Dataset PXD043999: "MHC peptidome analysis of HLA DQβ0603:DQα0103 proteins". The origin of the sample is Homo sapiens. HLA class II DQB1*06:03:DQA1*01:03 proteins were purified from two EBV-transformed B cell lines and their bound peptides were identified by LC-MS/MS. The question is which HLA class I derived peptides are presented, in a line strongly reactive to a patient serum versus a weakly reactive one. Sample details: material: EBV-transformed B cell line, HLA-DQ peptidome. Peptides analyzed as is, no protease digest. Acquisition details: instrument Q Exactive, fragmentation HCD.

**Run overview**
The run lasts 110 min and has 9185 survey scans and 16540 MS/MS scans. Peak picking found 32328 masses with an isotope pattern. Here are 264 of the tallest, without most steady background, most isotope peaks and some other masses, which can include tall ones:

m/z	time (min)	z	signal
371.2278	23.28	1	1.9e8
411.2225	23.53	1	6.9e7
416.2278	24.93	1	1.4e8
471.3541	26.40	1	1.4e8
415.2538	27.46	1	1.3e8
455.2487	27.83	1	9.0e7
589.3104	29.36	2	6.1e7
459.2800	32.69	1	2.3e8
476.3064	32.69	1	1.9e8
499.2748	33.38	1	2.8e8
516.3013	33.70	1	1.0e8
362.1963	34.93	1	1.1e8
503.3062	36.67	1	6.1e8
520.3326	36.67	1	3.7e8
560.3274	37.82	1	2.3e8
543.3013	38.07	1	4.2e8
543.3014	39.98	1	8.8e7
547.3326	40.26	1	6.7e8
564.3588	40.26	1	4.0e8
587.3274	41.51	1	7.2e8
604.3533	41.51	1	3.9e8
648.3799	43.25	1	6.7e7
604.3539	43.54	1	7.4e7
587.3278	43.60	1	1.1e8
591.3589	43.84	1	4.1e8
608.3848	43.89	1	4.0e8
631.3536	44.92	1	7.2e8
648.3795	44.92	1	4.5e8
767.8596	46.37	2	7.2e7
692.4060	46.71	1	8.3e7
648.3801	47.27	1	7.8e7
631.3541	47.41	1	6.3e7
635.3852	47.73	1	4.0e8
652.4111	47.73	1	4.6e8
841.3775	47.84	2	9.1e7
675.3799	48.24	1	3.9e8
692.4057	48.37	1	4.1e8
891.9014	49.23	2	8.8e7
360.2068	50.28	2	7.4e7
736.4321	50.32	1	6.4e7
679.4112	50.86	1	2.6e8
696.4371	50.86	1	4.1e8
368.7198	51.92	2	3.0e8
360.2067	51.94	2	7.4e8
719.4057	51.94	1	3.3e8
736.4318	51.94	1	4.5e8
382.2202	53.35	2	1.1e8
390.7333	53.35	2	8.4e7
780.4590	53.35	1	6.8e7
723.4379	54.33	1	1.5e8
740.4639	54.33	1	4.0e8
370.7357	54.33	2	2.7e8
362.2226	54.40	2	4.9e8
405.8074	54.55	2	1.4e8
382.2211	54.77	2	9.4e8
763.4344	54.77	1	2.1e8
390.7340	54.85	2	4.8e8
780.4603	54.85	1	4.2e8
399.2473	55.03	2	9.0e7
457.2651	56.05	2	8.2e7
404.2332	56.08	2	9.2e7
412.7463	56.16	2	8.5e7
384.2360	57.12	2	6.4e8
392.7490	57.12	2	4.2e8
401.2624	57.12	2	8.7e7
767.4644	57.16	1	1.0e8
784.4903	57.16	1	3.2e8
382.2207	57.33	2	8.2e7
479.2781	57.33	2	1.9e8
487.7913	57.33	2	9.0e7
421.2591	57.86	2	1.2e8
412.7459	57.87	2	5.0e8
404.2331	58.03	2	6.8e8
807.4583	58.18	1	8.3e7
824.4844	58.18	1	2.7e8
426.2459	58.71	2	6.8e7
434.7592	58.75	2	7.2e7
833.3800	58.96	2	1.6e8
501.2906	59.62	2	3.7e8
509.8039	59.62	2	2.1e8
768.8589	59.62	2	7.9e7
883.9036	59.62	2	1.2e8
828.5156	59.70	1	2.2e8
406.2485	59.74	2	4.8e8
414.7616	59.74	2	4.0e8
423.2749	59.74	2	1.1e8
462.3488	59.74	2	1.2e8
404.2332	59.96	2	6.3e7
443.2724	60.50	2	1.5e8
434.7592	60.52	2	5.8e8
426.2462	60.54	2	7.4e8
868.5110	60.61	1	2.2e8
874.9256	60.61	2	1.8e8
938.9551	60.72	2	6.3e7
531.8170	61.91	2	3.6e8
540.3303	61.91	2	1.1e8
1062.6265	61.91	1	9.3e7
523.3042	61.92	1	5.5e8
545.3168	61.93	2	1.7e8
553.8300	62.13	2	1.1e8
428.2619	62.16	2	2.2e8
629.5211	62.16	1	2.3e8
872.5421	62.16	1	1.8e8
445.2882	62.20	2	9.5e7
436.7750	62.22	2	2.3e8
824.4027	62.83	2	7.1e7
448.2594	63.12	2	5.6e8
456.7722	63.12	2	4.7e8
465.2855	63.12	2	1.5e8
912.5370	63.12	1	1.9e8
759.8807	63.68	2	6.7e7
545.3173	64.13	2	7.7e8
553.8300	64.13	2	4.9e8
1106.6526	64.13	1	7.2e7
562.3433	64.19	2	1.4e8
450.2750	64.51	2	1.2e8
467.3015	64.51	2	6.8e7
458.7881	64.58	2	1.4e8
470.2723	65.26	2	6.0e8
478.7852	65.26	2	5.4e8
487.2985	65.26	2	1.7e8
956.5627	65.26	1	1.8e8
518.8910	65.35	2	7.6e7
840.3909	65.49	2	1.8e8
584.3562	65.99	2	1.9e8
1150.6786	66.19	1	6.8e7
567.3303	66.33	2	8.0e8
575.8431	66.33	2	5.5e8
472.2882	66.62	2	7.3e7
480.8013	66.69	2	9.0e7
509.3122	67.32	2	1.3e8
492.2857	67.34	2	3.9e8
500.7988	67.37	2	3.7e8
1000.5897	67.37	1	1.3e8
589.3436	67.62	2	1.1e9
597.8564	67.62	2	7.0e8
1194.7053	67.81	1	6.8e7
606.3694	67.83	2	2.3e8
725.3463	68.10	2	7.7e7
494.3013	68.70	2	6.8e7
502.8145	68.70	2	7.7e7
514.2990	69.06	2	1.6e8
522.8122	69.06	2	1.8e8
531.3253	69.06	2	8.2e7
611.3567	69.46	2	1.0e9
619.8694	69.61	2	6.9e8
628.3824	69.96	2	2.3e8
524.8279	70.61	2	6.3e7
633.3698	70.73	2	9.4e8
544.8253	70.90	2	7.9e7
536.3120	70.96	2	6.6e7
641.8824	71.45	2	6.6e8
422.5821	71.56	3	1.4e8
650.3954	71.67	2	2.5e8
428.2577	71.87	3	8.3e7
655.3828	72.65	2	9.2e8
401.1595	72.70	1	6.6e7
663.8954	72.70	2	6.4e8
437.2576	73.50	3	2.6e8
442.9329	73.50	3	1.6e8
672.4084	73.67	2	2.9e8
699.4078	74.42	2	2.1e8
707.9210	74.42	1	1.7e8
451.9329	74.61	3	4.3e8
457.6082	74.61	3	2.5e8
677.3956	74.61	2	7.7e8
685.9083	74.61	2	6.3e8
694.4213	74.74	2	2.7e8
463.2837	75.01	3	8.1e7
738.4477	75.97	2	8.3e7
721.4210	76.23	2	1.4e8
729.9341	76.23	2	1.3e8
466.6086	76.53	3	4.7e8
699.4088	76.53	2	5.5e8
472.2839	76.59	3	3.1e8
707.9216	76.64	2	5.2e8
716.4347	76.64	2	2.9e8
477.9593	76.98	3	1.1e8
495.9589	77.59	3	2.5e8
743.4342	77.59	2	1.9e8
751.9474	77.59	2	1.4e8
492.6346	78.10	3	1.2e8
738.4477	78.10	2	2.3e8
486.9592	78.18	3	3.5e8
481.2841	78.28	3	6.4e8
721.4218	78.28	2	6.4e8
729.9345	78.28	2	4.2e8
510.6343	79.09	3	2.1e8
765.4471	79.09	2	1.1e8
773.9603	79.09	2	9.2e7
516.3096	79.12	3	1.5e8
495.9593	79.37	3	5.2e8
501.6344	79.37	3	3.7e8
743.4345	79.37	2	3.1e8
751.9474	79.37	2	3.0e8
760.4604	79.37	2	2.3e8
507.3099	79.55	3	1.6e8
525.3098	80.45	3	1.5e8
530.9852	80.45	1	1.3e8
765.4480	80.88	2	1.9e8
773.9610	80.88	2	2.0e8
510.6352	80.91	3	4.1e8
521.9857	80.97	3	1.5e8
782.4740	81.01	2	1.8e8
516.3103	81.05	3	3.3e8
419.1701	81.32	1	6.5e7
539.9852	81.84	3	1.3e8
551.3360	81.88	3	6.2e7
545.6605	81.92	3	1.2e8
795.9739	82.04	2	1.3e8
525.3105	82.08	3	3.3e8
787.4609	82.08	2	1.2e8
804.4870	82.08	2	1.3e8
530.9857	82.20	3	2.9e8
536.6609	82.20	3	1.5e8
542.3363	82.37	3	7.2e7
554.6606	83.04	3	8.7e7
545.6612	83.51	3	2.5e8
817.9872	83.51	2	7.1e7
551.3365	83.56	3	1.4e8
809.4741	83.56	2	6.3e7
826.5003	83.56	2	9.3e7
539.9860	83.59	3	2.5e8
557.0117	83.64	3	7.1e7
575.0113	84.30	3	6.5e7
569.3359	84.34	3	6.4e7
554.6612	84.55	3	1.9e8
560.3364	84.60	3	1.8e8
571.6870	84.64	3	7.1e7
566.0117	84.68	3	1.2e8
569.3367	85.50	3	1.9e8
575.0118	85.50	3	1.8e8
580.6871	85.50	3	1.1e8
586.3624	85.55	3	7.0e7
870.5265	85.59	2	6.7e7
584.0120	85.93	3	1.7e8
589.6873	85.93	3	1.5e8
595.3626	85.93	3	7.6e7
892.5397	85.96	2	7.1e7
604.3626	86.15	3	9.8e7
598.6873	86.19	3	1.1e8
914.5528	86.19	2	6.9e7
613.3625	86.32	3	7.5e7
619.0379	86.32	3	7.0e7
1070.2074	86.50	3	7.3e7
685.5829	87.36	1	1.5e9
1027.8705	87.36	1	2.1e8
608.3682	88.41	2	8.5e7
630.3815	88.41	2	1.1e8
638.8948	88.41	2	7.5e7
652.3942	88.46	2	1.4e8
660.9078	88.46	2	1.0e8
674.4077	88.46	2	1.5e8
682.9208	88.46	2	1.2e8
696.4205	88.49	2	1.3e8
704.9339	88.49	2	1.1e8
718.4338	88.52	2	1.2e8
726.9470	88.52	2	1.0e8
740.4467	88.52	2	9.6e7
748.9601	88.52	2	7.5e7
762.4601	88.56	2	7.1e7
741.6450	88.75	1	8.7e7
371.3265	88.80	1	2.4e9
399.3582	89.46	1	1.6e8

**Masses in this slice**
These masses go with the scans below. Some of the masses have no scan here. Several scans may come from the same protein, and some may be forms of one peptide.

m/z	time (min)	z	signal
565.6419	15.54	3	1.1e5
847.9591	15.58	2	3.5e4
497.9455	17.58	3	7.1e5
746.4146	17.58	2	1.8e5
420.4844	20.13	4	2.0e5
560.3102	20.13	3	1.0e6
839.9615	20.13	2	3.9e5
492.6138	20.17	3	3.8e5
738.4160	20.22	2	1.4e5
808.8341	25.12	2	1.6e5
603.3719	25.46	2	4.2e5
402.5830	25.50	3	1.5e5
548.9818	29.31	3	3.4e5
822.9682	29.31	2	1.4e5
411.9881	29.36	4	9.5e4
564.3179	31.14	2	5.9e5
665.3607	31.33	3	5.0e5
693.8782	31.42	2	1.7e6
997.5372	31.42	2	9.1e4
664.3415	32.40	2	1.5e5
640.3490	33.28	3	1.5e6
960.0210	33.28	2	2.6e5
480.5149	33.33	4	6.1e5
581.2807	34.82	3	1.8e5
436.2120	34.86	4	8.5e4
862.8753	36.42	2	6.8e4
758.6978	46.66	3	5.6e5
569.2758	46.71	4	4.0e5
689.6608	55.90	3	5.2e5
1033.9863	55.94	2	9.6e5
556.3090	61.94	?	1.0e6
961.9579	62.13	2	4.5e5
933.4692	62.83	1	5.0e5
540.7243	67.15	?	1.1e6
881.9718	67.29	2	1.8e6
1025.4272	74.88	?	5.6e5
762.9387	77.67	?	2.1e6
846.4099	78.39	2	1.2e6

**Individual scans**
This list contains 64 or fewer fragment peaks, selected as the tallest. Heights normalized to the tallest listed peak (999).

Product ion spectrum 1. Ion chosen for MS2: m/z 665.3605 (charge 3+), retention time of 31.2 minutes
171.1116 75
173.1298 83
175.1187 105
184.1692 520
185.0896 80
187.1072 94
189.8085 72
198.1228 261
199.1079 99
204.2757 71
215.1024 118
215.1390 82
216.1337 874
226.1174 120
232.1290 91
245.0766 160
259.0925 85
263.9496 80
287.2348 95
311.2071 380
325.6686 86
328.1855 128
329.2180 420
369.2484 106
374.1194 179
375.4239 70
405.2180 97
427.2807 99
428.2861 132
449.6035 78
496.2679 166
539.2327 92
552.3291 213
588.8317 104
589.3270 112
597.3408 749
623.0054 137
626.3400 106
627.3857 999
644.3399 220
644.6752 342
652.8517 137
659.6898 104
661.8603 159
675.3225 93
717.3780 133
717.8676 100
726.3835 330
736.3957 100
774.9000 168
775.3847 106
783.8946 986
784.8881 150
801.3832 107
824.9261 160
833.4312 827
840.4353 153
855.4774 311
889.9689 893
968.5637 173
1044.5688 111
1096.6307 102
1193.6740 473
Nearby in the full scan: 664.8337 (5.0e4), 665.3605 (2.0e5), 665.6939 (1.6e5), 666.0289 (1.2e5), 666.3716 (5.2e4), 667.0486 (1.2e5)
Candidates, best first:
  SKLVDEEPQLTKRTHNV (0.99)
Explained peaks:
198.1228	b2-H2O
199.1079	b2-NH3
215.1024	y2-NH3
215.1390	int(LT)
216.1337	b2
226.1174	int(PQ)
232.1290	y2
245.0766	int(DE)
259.0925	int(EE)
311.2071	b3-H2O
328.1855	int(LVD)
329.2180	b3
374.1194	int(DEE)
428.2861	b4
588.8317	y10-NH3++
597.3408	y10++
626.3400	y5
652.8517	y11-H2O++
659.6898	precursor-NH3+++
661.8603	y11++
717.3780	y12-H2O++
717.8676	y12-NH3++
726.3835	y12++
775.3847	y13-NH3++
783.8946	y13++
833.4312	y14++
855.4774	y7
889.9689	y15++
968.5637	y8
1096.6307	y9
1193.6740	y10

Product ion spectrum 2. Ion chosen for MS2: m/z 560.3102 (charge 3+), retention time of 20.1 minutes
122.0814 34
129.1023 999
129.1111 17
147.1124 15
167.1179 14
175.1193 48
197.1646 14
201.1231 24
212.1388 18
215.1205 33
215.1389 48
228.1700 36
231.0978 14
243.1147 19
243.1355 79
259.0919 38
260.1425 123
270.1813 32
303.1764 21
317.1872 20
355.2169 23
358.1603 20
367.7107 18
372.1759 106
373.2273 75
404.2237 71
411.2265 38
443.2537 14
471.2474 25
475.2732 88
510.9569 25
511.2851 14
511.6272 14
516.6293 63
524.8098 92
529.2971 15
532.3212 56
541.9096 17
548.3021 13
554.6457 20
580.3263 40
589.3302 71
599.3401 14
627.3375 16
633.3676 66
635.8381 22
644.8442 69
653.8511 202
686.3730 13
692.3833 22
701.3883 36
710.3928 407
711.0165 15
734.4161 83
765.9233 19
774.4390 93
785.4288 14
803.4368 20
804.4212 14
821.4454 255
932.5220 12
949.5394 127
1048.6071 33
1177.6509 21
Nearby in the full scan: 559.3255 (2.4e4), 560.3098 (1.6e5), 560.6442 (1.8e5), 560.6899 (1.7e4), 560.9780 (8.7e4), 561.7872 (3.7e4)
Candidates, best first:
  MKIEEVKSTTKTQR (0.99)
Explained peaks:
175.1193	y1
215.1389	int(IE-CO)
228.1700	int(VK)
231.0978	int(EE-CO)
243.1147	b2-NH3
243.1355	int(IE)
259.0919	int(EE)
260.1425	b2
303.1764	y2
317.1872	y5++
355.2169	b3-H2O
358.1603	int(EEV)
367.7107	y6++
372.1759	int(IEE)
373.2273	b3
404.2237	y3
411.2265	y7++
471.2474	int(IEEV)
475.2732	y8++
516.6293	y13+++
524.8098	y9++
532.3212	y4
580.3263	y10-H2O++
589.3302	y10++
633.3676	y5
644.8442	y11-H2O++
653.8511	y11++
701.3883	y12-H2O++
710.3928	y12++
734.4161	y6
765.9233	y13-NH3++
774.4390	y13++
803.4368	y7-H2O
804.4212	y7-NH3
821.4454	y7
932.5220	y8-NH3
949.5394	y8
1048.6071	y9
1177.6509	y10

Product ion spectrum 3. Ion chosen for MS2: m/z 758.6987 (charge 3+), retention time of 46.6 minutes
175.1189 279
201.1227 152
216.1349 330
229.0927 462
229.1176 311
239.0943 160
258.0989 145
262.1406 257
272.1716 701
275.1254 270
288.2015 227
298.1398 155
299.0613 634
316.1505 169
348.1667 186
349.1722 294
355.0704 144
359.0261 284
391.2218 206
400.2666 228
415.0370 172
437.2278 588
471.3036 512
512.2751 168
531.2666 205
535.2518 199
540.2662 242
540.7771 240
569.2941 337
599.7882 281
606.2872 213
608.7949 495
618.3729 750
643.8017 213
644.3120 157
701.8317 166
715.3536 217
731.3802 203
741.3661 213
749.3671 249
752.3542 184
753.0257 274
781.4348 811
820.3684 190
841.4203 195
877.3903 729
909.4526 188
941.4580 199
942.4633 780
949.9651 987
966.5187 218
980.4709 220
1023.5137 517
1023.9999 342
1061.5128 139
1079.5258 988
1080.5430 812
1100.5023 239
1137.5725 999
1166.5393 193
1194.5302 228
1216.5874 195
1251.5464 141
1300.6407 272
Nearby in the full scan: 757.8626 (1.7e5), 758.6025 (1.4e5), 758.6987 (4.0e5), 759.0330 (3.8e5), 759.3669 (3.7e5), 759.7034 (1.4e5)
Candidates, best first:
  GGNFGGRSSGPYGGGGQYFAKPR (0.99)
Explained peaks:
175.1189	y1
229.0927	b3
272.1716	y2
391.2218	y6++
400.2666	y3
471.3036	y4
512.2751	y9++
540.7771	y10++
569.2941	y11++
618.3729	y5
753.0257	precursor-NH3+++
781.4348	y6
820.3684	b9
877.3903	b10
941.4580	y19-NH3++
949.9651	y19++
966.5187	y8
1137.5725	y11
1166.5393	a13
1194.5302	b13
1251.5464	b14
1300.6407	y12

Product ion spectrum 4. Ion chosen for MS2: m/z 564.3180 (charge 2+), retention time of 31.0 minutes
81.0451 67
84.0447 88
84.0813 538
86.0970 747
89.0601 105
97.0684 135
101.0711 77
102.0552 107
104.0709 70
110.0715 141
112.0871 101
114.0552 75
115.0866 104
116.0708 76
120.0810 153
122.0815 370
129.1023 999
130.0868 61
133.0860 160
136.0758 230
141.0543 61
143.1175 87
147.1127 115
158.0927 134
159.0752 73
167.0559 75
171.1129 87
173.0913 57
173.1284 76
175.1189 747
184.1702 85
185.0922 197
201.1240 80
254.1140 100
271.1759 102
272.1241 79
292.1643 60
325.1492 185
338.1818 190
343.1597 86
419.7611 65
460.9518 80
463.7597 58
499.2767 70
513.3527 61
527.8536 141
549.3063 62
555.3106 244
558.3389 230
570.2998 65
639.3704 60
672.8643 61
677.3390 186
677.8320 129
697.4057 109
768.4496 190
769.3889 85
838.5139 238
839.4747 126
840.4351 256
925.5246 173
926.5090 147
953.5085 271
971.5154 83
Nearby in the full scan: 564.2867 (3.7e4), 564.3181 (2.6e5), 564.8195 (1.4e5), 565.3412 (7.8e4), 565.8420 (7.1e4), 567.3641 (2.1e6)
Candidates, best first:
  [Acetyl]-AASAARGAAALR (0.99)
Explained peaks:
86.0970	imm. L/I
112.0871	imm. R-NH3
114.0552	b1
158.0927	y1-NH3
159.0752	int(AS)
175.1189	y1
185.0922	b2
254.1140	b3-H2O
271.1759	y2-NH3
272.1241	b3
325.1492	b4-H2O
343.1597	b4
463.7597	y10-NH3++
499.2767	y11-NH3++
555.3106	precursor-H2O++
558.3389	y6
570.2998	b6
697.4057	y7-NH3
768.4496	y8-NH3
769.3889	b9
839.4747	y9-NH3
840.4351	b10
925.5246	y10-H2O
926.5090	y10-NH3
953.5085	b11

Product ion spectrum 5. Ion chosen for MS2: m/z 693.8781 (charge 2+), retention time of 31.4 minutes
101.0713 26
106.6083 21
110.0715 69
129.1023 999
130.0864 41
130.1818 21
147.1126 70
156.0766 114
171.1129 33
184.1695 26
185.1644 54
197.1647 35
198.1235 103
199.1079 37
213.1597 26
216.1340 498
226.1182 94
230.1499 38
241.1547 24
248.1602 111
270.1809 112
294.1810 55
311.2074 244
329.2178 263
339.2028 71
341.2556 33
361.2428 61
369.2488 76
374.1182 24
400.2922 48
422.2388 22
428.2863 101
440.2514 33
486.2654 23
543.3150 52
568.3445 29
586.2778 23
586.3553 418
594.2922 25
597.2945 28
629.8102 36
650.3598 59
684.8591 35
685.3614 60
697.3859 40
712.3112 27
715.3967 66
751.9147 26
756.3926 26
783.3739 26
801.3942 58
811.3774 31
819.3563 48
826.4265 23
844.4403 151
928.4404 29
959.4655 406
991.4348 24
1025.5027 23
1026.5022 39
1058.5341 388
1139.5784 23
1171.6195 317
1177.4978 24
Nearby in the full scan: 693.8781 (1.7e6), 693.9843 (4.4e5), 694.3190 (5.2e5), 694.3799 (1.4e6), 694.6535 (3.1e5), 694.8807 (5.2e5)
Compared with scan 1, the neutral mass is about 607.32 Da lighter. The peaks in common include scan 1's b2, b3 and b4. Shifted by that mass: that scan's y7 to 248.1602 (y2 here), y8 to 361.2428 (y3 here), y10 to 586.3553 (y5 here).
Candidates, best first:
  SKLVDEEPQLTK (0.99)
Explained peaks:
101.0713	imm. Q
129.1023	y1-H2O
130.0864	y1-NH3
147.1126	y1
185.1644	int(LV-CO)
198.1235	b2-H2O
199.1079	b2-NH3
213.1597	int(LV)
216.1340	b2
226.1182	int(PQ)
230.1499	y2-H2O
248.1602	y2
311.2074	b3-H2O
329.2178	b3
339.2028	int(PQL)
341.2556	int(KLV)
361.2428	y3
374.1182	int(DEE)
400.2922	a4
428.2863	b4
440.2514	int(PQLT)
543.3150	b5
568.3445	y5-H2O
586.3553	y5
650.3598	y11++
685.3614	precursor-NH3++
697.3859	y6-H2O
715.3967	y6
801.3942	b7
826.4265	y7-H2O
844.4403	y7
959.4655	y8
1026.5022	b9
1058.5341	y9
1171.6195	y10

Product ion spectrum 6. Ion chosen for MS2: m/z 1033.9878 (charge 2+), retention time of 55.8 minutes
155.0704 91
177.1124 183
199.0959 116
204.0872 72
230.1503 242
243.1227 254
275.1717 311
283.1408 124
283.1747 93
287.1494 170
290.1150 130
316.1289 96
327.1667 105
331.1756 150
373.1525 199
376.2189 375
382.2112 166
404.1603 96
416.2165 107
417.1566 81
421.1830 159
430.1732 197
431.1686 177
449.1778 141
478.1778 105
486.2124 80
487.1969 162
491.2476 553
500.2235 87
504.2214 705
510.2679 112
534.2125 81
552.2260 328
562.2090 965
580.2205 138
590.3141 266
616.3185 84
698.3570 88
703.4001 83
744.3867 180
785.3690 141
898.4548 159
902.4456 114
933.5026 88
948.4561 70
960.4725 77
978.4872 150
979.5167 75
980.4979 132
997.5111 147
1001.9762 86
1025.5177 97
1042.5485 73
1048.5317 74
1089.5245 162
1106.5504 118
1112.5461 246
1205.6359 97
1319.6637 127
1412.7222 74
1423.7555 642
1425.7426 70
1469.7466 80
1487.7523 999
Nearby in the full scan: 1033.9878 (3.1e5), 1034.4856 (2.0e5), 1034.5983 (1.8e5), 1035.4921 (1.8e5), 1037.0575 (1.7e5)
Candidates, best first:
  GGYGGGMPANVQM[Oxidation]QLVDTKAG (0.99)
Explained peaks:
230.1503	int(TK)
275.1717	y3
283.1408	int(PAN)
376.2189	y4
382.2112	int(PANV)
404.1603	int(QM[Oxidation]Q)
416.2165	int(DTKA)
421.1830	a6
431.1686	b6-H2O
449.1778	b6
491.2476	y5
510.2679	int(PANVQ)
552.2260	a7
562.2090	b7-H2O
580.2205	b7
590.3141	y6
703.4001	y7
744.3867	y14++
960.4725	y9-H2O
978.4872	y9
1042.5485	y10-CH4SO
1089.5245	y10-NH3
1106.5504	y10
1319.6637	y12
1423.7555	y14-CH4SO
1469.7466	y14-H2O
1487.7523	y14

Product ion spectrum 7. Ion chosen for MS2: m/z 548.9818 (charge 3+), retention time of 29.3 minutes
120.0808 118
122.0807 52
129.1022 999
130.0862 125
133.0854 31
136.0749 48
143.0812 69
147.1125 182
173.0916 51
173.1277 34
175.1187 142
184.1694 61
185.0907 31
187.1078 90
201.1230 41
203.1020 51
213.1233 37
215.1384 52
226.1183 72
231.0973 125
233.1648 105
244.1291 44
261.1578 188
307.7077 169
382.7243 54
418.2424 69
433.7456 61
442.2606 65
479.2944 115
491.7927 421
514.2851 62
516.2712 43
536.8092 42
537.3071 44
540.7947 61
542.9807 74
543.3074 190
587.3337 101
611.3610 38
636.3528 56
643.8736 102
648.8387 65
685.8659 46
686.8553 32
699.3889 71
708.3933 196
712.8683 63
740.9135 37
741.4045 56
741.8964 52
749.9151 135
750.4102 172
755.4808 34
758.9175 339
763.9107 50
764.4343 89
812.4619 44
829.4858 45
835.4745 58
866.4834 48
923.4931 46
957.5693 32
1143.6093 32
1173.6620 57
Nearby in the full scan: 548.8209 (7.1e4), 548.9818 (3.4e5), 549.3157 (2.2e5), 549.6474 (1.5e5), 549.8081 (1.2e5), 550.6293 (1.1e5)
Candidates, best first:
  KTEITDKLRGEINK (0.99)
Explained peaks:
129.1022	y1-H2O
130.0862	y1-NH3
147.1125	y1
213.1233	b2-NH3
244.1291	y2-NH3
261.1578	y2
479.2944	y8++
536.8092	y9++
537.3071	y9++ M+1
542.9807	precursor-H2O+++
543.3074	precursor-NH3+++
587.3337	y10++
636.3528	b11++
643.8736	y11++
708.3933	y12++
740.9135	b13-H2O++
741.4045	b13-NH3++
749.9151	b13++
750.4102	y13-NH3++
758.9175	y13++
812.4619	y7-NH3
829.4858	y7
957.5693	y8
1173.6620	y10

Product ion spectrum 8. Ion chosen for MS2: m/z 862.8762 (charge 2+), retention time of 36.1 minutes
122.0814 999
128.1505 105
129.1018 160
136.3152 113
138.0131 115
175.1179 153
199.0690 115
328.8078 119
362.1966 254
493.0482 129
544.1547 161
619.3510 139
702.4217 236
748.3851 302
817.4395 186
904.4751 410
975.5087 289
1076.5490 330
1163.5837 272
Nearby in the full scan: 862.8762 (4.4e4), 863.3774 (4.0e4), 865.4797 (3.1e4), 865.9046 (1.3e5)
Candidates, best first:
  EDDDSSTASDSDVLIR (0.90)
Explained peaks:
175.1179	y1
544.1547	b5-H2O
702.4217	y6
817.4395	y7
904.4751	y8
975.5087	y9
1076.5490	y10
1163.5837	y11

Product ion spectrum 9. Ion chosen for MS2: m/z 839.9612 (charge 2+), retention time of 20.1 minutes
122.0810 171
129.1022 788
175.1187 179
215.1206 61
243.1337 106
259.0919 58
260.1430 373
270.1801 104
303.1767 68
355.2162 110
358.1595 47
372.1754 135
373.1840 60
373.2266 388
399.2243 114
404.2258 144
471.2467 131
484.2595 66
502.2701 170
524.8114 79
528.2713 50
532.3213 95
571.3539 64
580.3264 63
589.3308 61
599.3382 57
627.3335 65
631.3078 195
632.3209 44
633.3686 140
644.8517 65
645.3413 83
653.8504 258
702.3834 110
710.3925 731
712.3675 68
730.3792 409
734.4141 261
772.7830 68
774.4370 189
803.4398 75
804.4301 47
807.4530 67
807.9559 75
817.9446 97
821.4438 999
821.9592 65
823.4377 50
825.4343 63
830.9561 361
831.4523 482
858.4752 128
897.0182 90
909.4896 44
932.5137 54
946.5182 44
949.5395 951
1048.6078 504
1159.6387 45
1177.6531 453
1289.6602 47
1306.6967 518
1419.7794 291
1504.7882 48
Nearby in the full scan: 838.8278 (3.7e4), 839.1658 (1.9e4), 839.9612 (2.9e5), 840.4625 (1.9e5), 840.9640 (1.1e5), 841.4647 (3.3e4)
The same neutral mass as scan 2, in a different charge state and at about the same time. Shared peaks include scan 2's y8, y9, y9++, y10, y10++, y11++, y12++ and y13++.
Candidates, best first:
  MKIEEVKSTTKTQR (0.99)
Explained peaks:
175.1187	y1
243.1337	int(IE)
259.0919	int(EE)
260.1430	b2
303.1767	y2
355.2162	b3-H2O
358.1595	int(EEV)
372.1754	int(IEE)
373.2266	b3
404.2258	y3
471.2467	int(IEEV)
484.2595	b4-H2O
502.2701	b4
524.8114	y9++
532.3213	y4
580.3264	y10-H2O++
589.3308	y10++
631.3078	b5
633.3686	y5
644.8517	y11-H2O++
645.3413	y11-NH3++
653.8504	y11++
702.3834	a6
710.3925	y12++
712.3675	b6-H2O
730.3792	b6
734.4141	y6
774.4370	y13++
803.4398	y7-H2O
804.4301	y7-NH3
821.4438	y7
830.9561	precursor-H2O++
831.4523	precursor-NH3++
858.4752	b7
932.5137	y8-NH3
949.5395	y8
1048.6078	y9
1159.6387	y10-H2O
1177.6531	y10
1289.6602	y11-NH3
1306.6967	y11
1419.7794	y12
1504.7882	b13

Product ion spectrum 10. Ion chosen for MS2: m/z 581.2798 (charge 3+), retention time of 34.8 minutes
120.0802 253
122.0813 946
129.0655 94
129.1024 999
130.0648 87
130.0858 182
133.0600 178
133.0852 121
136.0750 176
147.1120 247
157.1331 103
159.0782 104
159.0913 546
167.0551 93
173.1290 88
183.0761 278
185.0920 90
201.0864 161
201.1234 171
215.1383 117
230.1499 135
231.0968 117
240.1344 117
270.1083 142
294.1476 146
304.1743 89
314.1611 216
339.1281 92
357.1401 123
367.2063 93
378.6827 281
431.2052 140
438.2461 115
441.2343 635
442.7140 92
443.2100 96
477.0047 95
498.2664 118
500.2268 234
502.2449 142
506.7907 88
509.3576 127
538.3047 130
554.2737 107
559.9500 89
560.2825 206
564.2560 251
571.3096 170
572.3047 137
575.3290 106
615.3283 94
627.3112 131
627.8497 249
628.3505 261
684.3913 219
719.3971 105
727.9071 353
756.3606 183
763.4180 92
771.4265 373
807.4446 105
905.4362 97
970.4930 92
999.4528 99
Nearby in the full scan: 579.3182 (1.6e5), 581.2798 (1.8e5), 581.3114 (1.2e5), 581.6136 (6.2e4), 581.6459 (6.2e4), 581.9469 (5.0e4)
Candidates, best first:
  RFHWEQDQIAHM[Oxidation]K (0.99)
Explained peaks:
120.0802	imm. F
129.1024	y1-H2O
130.0858	y1-NH3
147.1120	y1
159.0913	imm. W
230.1499	y2-CH4SO
294.1476	y2
304.1743	b2
314.1611	b4++
367.2063	y3-CH4SO
378.6827	b5++
431.2052	y3
438.2461	y4-CH4SO
441.2343	b3
442.7140	b6++
500.2268	b7++
502.2449	y4
559.9500	precursor-CH4SO+++
564.2560	b8++
615.3283	y5
627.3112	b4
756.3606	b5
999.4528	b7

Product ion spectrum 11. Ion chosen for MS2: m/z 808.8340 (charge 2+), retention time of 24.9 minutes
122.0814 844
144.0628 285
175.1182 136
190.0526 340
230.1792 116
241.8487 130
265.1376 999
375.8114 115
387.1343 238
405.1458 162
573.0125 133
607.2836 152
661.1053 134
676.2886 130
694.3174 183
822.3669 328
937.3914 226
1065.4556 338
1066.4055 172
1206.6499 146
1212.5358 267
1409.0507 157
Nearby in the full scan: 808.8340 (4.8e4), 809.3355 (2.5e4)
Candidates, best first:
  [Acetyl]-M[Oxidation]NTFQDQSGSSSNR (0.99)
Explained peaks:
175.1182	y1
190.0526	b1
387.1343	b3-H2O
405.1458	b3
607.2836	y6
676.2886	y7-H2O
694.3174	y7
822.3669	y8
937.3914	y9
1065.4556	y10
1212.5358	y11

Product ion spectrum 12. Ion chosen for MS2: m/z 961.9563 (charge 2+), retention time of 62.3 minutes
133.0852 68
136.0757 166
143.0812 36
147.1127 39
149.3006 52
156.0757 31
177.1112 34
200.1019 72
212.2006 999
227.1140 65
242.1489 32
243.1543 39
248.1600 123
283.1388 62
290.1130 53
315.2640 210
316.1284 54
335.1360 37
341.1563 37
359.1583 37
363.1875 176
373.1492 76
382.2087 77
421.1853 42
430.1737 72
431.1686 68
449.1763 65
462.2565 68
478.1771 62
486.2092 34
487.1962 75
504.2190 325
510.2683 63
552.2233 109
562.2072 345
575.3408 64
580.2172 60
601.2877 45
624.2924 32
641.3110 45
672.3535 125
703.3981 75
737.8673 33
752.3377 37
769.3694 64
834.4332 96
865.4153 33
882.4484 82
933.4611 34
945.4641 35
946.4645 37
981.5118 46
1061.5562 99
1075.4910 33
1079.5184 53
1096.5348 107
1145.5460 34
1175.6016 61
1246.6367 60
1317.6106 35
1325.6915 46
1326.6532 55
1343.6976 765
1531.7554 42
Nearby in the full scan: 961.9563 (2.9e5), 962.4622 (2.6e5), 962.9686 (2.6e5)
Against scan 6, this peptide measures about 144.06 Da lighter. Recurring here: scan 6's b6 and b7. Moved by the same mass, divided by the ion's charge: that scan's y9 to 834.4332 (y7 here), y12 to 1175.6016 (y10 here), y14 to 1343.6976 (y12 here), y14++ to 672.3535 (y12++ here).
Candidates, best first:
  GGYGGGMPANVQMQLVDTK (0.99)
Explained peaks:
136.0757	imm. Y
147.1127	y1
242.1489	int(QL)
248.1600	y2
283.1388	int(PAN)
335.1360	b4
363.1875	y3
382.2087	int(PANV)
421.1853	a6
431.1686	b6-H2O
449.1763	b6
462.2565	y4
510.2683	int(PANVQ)
552.2233	a7
562.2072	b7-H2O
575.3408	y5
580.2172	b7
641.3110	int(PANVQM)
672.3535	y12++
703.3981	y6
737.8673	y13++
834.4332	y7
933.4611	y18++
945.4641	y8-NH3
946.4645	y8-NH3 M+1
1061.5562	y9
1175.6016	y10
1246.6367	y11
1325.6915	y12-H2O
1326.6532	y12-NH3
1343.6976	y12
1531.7554	y14

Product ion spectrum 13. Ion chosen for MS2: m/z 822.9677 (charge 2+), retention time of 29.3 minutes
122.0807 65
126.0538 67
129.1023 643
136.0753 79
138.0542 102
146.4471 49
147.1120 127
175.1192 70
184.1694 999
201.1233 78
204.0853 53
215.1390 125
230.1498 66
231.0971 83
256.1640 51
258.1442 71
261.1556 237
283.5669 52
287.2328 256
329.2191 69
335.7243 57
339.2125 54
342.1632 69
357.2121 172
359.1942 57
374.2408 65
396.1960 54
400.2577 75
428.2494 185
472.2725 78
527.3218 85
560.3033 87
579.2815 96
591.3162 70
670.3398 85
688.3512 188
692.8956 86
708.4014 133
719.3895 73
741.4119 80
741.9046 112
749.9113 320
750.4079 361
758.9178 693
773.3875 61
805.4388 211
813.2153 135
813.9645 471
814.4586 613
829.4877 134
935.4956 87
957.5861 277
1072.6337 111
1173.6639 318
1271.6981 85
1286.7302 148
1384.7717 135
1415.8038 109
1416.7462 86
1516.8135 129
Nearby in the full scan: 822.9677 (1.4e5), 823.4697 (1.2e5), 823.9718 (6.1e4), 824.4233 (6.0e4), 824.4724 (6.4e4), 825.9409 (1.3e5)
Same neutral mass as scan 7, in a different charge state and at about the same time. Shared peaks include that scan's b13++, y1, y2, y7, y8, y10, y12++ and y13++.
Candidates, best first:
  KTEITDKLRGEINK (0.99)
Explained peaks:
129.1023	y1-H2O
147.1120	y1
215.1390	int(IT)
230.1498	b2
231.0971	int(TE)
261.1556	y2
342.1632	b3-NH3
357.2121	y3-NH3
359.1942	b3
374.2408	y3
472.2725	b4
560.3033	y5
670.3398	b6-H2O
688.3512	b6
692.8956	b12++
708.4014	y12++
741.4119	b13-NH3++
749.9113	b13++
750.4079	y13-NH3++
758.9178	y13++
813.9645	precursor-H2O++
814.4586	precursor-NH3++
829.4877	y7
957.5861	y8
1173.6639	y10
1271.6981	b11
1286.7302	y11
1384.7717	b12
1415.8038	y12
1516.8135	y13

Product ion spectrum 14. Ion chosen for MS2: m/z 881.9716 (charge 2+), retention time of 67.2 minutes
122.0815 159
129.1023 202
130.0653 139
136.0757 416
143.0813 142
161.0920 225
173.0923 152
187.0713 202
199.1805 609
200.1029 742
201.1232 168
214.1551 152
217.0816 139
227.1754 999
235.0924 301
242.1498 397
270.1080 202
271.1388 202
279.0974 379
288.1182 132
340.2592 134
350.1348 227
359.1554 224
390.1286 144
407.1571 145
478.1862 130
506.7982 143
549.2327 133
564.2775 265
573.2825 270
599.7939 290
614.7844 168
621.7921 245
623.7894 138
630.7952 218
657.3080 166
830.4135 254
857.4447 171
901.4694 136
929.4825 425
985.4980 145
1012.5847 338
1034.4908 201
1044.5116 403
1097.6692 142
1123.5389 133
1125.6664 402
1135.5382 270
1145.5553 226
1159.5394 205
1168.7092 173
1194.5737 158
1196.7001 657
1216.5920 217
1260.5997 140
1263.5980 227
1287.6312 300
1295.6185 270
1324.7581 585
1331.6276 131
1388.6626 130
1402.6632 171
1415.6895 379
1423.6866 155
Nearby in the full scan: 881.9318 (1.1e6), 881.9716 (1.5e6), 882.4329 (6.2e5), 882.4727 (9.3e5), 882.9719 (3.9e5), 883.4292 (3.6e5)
Candidates, best first:
  LLIQTATRDLAQYDAA (0.99)
Explained peaks:
136.0757	imm. Y
143.0813	y2-H2O
161.0920	y2
199.1805	a2
227.1754	b2
340.2592	b3
350.1348	int(YDA)
407.1571	int(QYD)
506.7982	b9++
549.2327	y5-H2O
1012.5847	b9
1097.6692	a10
1123.5389	y10
1125.6664	b10
1168.7092	a11
1194.5737	y11
1196.7001	b11
1295.6185	y12
1324.7581	b12
1423.6866	y13

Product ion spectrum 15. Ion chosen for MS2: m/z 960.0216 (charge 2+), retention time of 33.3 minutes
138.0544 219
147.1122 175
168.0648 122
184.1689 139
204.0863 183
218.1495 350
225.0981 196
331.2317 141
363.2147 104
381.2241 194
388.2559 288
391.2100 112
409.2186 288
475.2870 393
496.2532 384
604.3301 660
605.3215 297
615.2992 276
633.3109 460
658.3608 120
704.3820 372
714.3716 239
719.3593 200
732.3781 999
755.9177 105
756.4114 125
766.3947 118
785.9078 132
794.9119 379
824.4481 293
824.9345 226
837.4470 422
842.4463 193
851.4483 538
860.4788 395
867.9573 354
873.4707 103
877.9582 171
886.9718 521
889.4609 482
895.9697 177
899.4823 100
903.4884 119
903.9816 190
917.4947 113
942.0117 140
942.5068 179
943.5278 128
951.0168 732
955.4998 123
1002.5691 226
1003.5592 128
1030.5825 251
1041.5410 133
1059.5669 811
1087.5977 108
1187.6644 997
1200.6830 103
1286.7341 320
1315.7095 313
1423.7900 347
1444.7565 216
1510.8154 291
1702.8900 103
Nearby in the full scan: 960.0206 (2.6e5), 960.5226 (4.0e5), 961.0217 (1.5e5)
Candidates, best first:
  IASHSHVKGLGLDESGLAK (0.99)
Explained peaks:
147.1122	y1
218.1495	y2
225.0981	int(SH)
331.2317	y3
381.2241	a4
388.2559	y4
391.2100	b4-H2O
409.2186	b4
475.2870	y5
496.2532	b5
604.3301	y6
615.2992	b6-H2O
633.3109	b6
658.3608	b13++
704.3820	a7
714.3716	b7-H2O
719.3593	y7
732.3781	b7
755.9177	y15++
766.3947	b15++
785.9078	b16-H2O++
794.9119	b16++
824.4481	y16++
842.4463	b17-H2O++
851.4483	b17++
860.4788	b8
867.9573	y17++
877.9582	b18-H2O++
886.9718	b18++
889.4609	y9
899.4823	b9-H2O
903.4884	y18++
917.4947	b9
951.0168	precursor-H2O++
1030.5825	b10
1059.5669	y11
1087.5977	b11
1187.6644	y12
1200.6830	b12
1286.7341	y13
1315.7095	b13
1423.7900	y14
1444.7565	b14
1510.8154	y15

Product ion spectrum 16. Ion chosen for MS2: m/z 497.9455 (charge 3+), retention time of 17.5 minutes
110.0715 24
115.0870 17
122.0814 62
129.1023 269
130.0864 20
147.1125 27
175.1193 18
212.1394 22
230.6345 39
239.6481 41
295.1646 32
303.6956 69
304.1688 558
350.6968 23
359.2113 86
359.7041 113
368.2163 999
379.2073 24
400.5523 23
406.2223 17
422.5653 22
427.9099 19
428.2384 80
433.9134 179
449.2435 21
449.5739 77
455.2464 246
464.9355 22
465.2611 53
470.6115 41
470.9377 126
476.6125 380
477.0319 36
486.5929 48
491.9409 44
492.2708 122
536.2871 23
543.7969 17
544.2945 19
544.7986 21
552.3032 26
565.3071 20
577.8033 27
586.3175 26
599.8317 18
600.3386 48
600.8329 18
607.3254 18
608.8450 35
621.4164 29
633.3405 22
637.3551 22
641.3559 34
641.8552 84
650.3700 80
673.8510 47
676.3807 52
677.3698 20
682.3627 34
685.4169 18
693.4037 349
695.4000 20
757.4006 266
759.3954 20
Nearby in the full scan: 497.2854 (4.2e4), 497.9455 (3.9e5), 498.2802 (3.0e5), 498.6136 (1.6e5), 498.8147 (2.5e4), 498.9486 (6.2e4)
Candidates, best first:
  KM[Oxidation]LPRDERRFK (0.99)
Explained peaks:
129.1023	y1-H2O
130.0864	y1-NH3
147.1125	y1
212.1394	b2-CH4SO
303.6956	y4++
359.2113	y5-H2O++
359.7041	y5-NH3++
368.2163	y5++
379.2073	b6++
455.2464	y10+++
476.6125	precursor-CH4SO+++
491.9409	precursor-H2O+++
492.2708	precursor-NH3+++
543.7969	y8-NH3++
544.2945	y8-NH3++ M+1
544.7986	y8-NH3++ M+2
552.3032	y8++
599.8317	b9++
600.3386	y9-NH3++
608.8450	y9++
650.3700	y10-CH4SO++
673.8510	y10-NH3++
682.3627	y10++
693.4037	b6-CH4SO
757.4006	b6

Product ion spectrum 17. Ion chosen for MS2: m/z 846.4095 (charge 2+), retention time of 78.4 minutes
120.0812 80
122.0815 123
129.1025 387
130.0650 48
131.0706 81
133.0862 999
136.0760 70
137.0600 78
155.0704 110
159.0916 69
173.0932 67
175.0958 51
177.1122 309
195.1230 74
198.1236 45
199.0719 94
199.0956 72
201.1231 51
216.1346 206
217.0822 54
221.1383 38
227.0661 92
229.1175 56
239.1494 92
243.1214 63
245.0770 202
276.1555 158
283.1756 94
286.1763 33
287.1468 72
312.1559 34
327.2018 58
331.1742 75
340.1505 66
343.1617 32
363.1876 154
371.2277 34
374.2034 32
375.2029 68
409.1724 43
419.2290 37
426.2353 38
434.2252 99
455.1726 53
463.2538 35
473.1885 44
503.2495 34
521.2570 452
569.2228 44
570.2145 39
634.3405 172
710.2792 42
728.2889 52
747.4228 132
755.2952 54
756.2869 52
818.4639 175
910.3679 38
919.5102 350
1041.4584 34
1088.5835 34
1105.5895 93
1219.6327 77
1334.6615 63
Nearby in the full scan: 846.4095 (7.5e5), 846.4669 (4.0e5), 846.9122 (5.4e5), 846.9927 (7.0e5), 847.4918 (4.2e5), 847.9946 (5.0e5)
Candidates, best first:
  EDLDNWTALISASKE (0.99)
Explained peaks:
159.0916	imm. W
173.0932	int(TA)
198.1236	int(SK-H2O)
201.1231	int(IS)
216.1346	int(SK)
217.0822	a2
227.0661	b2-H2O
229.1175	int(DL)
245.0770	b2
276.1555	y2
286.1763	int(TAL)
340.1505	b3-H2O
343.1617	int(LDN)
363.1876	y3
374.2034	int(SASK)
434.2252	y4
455.1726	b4-H2O
473.1885	b4
503.2495	y5-H2O
521.2570	y5
569.2228	b5-H2O
634.3405	y6
747.4228	y7
755.2952	b6-H2O
756.2869	b6-NH3
818.4639	y8
919.5102	y9
1041.4584	b9-NH3
1105.5895	y10
1219.6327	y11
1334.6615	y12

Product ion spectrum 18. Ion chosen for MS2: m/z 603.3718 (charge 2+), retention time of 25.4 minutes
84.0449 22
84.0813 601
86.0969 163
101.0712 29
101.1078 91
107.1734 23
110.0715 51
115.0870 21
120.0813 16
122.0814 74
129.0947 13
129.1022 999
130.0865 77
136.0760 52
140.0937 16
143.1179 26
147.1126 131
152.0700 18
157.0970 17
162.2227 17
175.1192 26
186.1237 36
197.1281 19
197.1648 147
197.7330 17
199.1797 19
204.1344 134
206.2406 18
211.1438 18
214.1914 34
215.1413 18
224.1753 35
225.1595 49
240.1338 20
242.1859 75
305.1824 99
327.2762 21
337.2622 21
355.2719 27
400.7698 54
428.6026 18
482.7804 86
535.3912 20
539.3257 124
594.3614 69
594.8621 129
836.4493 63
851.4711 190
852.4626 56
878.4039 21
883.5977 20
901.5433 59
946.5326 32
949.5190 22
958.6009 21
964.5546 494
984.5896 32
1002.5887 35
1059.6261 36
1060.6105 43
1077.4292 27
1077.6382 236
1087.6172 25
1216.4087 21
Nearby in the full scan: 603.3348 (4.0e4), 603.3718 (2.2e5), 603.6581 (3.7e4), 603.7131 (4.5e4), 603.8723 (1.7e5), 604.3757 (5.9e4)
Candidates, best first:
  KIIGRYGLTGK (0.90)
Explained peaks:
84.0813	imm. K-NH3
86.0969	imm. L/I
101.1078	a1
129.1022	y1-H2O
130.0865	y1-NH3
136.0760	imm. Y
147.1126	y1
186.1237	y2-H2O
204.1344	y2
214.1914	a2
224.1753	b2-H2O
225.1595	b2-NH3
242.1859	b2
305.1824	y3
327.2762	a3
337.2622	b3-H2O
355.2719	b3
482.7804	y9++
539.3257	y10++
594.3614	precursor-H2O++
594.8621	precursor-NH3++
851.4711	y8
946.5326	y9-H2O
964.5546	y9
984.5896	b9-H2O
1059.6261	b10
1060.6105	y10-NH3
1077.6382	y10

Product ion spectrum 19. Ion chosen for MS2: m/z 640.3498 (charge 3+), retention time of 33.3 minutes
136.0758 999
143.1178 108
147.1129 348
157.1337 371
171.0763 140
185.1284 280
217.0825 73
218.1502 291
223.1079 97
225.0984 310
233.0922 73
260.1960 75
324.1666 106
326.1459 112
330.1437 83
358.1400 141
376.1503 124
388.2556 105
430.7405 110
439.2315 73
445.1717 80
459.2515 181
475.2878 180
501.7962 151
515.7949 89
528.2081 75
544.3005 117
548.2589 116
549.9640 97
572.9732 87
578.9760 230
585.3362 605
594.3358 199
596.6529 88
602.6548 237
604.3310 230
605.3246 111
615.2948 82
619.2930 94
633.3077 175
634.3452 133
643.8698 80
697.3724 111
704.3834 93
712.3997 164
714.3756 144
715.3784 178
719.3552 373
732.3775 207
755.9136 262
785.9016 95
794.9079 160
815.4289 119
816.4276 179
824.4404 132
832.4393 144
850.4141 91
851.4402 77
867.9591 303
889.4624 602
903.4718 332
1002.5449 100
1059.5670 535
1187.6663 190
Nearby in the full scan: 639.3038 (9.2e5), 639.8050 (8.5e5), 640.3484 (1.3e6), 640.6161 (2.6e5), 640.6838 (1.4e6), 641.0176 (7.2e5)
The same neutral mass as scan 15, in a different charge state and at about the same time. Recurring here: that scan's y7, y9, y11, y12, y15++, y16++, y17++ and y18++.
Candidates, best first:
  IASHSHVKGLGLDESGLAK (0.99)
Explained peaks:
147.1129	y1
157.1337	a2
185.1284	b2
217.0825	int(ES)
218.1502	y2
225.0984	int(SH)
324.1666	int(SHV)
388.2556	y4
430.7405	b8++
459.2515	b9++
475.2878	y5
515.7949	b10++
544.3005	b11++
549.9640	y16+++
578.9760	y17+++
594.3358	y12++
602.6548	y18+++
604.3310	y6
615.2948	b6-H2O
633.3077	b6
634.3452	precursor-H2O+++
643.8698	y13++
704.3834	a7
712.3997	y14++
719.3552	y7
732.3775	b7
755.9136	y15++
785.9016	b16-H2O++
794.9079	b16++
824.4404	y16++
832.4393	y8
867.9591	y17++
889.4624	y9
903.4718	y18++
1002.5449	y10
1059.5670	y11
1187.6663	y12

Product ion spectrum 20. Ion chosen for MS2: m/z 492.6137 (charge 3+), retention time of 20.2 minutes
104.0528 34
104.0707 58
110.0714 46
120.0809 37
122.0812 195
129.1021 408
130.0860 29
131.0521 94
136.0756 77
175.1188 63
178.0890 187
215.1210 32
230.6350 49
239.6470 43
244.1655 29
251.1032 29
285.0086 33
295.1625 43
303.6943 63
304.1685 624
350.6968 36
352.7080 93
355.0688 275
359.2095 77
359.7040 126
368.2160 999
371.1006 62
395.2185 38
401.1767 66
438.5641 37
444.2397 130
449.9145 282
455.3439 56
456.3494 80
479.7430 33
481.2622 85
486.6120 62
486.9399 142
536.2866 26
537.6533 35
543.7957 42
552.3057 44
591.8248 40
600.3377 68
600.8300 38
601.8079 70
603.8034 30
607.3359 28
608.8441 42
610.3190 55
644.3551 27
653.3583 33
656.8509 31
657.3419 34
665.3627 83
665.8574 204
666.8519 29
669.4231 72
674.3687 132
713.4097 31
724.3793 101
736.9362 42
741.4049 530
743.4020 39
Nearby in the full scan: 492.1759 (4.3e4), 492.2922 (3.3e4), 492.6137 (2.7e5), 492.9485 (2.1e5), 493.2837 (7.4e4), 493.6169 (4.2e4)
Relative to scan 16, the neutral mass is about 16.00 Da lighter. Recurring here: that scan's y4++, y5++, y8++ and y9++. Moved by the same mass, divided by the ion's charge: scan 16's b6 to 741.4049, b9++ to 591.8248, y10++ to 674.3687, y10+++ to 449.9145.
Candidates, best first:
  KMLPRDERRFK (0.99)
Explained peaks:
104.0528	imm. M
120.0809	imm. F
129.1021	y1-H2O
130.0860	y1-NH3
303.6943	y4++
359.2095	y5-H2O++
359.7040	y5-NH3++
368.2160	y5++
401.1767	int(RDE)
449.9145	y10+++
486.6120	precursor-H2O+++
486.9399	precursor-NH3+++
543.7957	y8-NH3++
552.3057	y8++
591.8248	b9++
600.3377	y9-NH3++
608.8441	y9++
656.8509	b10-NH3++
665.3627	b10++
665.8574	y10-NH3++
674.3687	y10++
713.4097	a6
724.3793	b6-NH3
741.4049	b6

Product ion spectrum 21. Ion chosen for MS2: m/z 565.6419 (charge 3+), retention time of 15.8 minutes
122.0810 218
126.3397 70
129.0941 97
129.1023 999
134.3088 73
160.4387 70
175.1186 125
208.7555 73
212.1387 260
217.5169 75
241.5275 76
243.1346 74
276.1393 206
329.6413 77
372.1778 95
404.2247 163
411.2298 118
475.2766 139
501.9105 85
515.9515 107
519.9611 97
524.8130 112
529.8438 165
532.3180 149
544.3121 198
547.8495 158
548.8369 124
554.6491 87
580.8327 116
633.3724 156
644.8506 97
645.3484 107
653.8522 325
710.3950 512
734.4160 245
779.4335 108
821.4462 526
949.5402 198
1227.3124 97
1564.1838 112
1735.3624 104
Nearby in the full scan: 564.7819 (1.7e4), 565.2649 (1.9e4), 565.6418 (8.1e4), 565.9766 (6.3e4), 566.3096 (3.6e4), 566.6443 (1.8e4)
Relative to scan 2, the neutral mass is about 16.00 Da heavier. Shared peaks include scan 2's y6, y7, y7++, y8, y8++, y9++, y11++ and y12++. Moved by the same mass: that scan's b2 to 276.1393.
Candidates, best first:
  M[Oxidation]KIEEVKSTTKTQR (0.99)
Explained peaks:
175.1186	y1
212.1387	b2-CH4SO
243.1346	int(IE)
276.1393	b2
372.1778	int(IEE)
404.2247	y3
411.2298	y7++
475.2766	y8++
524.8130	y9++
532.3180	y4
544.3121	precursor-CH4SO+++
633.3724	y5
644.8506	y11-H2O++
645.3484	y11-NH3++
653.8522	y11++
710.3950	y12++
734.4160	y6
821.4462	y7
949.5402	y8

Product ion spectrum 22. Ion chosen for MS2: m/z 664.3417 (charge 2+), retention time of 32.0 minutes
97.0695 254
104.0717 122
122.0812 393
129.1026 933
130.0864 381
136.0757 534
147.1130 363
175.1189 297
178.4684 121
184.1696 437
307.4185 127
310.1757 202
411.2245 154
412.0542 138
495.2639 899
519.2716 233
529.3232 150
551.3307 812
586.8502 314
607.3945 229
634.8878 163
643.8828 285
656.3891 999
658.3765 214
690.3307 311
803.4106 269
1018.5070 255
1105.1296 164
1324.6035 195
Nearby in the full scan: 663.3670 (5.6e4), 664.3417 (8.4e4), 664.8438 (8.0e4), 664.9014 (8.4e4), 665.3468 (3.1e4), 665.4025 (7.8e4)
Candidates, best first:
  GRSFAGNLNTYK (0.98)
Explained peaks:
129.1026	y1-H2O
130.0864	y1-NH3
136.0757	imm. Y
147.1130	y1
310.1757	y2
411.2245	y3
519.2716	b5
690.3307	b7
803.4106	b8
1018.5070	b10

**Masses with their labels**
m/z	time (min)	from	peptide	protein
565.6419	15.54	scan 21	M[Oxidation]KIEEVKSTTKTQR	RUVBL1
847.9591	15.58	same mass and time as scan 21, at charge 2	M[Oxidation]KIEEVKSTTKTQR	RUVBL1
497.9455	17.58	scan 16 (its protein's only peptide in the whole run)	KM[Oxidation]LPRDERRFK	RCN1 (rests on one peptide)
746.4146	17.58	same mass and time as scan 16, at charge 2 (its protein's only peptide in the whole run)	KM[Oxidation]LPRDERRFK	RCN1 (rests on one peptide)
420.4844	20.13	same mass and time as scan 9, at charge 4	MKIEEVKSTTKTQR	RUVBL1
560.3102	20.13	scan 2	MKIEEVKSTTKTQR	RUVBL1
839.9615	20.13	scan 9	MKIEEVKSTTKTQR	RUVBL1
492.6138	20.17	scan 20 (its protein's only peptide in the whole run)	KMLPRDERRFK	RCN1 (rests on one peptide)
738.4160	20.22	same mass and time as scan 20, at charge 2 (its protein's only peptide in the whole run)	KMLPRDERRFK	RCN1 (rests on one peptide)
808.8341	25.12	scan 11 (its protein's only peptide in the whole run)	[Acetyl]-M[Oxidation]NTFQDQSGSSSNR	NCOA4 (rests on one peptide)
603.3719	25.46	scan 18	KIIGRYGLTGK	ABCF2
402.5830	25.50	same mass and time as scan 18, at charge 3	KIIGRYGLTGK	ABCF2
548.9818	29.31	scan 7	KTEITDKLRGEINK	RUVBL1
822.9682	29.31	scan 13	KTEITDKLRGEINK	RUVBL1
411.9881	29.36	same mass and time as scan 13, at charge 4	KTEITDKLRGEINK	RUVBL1
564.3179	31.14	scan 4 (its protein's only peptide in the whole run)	[Acetyl]-AASAARGAAALR	SLIRP (rests on one peptide)
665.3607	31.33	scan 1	SKLVDEEPQLTKRTHNV	ABCF2
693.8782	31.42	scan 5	SKLVDEEPQLTK	ABCF2
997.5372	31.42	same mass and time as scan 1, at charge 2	SKLVDEEPQLTKRTHNV	ABCF2
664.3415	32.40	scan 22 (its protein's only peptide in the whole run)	GRSFAGNLNTYK	PFKP (rests on one peptide)
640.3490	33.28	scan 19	IASHSHVKGLGLDESGLAK	RUVBL1
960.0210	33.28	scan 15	IASHSHVKGLGLDESGLAK	RUVBL1
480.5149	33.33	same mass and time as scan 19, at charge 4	IASHSHVKGLGLDESGLAK	RUVBL1
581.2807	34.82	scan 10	RFHWEQDQIAHM[Oxidation]K	ABCF2
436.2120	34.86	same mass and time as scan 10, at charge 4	RFHWEQDQIAHM[Oxidation]K	ABCF2
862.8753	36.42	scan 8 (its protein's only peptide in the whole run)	EDDDSSTASDSDVLIR	TMEM104 (rests on one peptide)
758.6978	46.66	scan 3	GGNFGGRSSGPYGGGGQYFAKPR	HNRNPA1
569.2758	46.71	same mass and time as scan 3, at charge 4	GGNFGGRSSGPYGGGGQYFAKPR	HNRNPA1
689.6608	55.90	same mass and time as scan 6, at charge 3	GGYGGGMPANVQM[Oxidation]QLVDTKAG	CDC42SE2
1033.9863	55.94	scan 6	GGYGGGMPANVQM[Oxidation]QLVDTKAG	CDC42SE2
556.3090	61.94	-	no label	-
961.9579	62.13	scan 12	GGYGGGMPANVQMQLVDTK	CDC42SE2
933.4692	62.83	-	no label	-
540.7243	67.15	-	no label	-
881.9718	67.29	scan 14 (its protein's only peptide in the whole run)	LLIQTATRDLAQYDAA	NUCB1 (rests on one peptide)
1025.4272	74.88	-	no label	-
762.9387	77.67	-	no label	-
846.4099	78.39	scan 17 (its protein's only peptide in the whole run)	EDLDNWTALISASKE	KIDINS220 (rests on one peptide)

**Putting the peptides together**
- Scans 1, 5, 10 and 18: 4 peptides of ATP-binding cassette sub-family F member 2 (ABCF2, Q9UG63). These scans cover residues 327-339, 498-508 and 607-623 of its 623 residues.
- Scans 2, 7, 9, 13, 15, 19 and 21: 3 peptides of RuvB-like 1 (RUVBL1, Q9Y265). These scans cover residues 1-33 and 268-281 of its 456 residues.
- Scans 6 and 12: 2 peptides of CDC42 small effector protein 2 (CDC42SE2, Q9NRR3). These scans cover residues 64-84 of its 84 residues.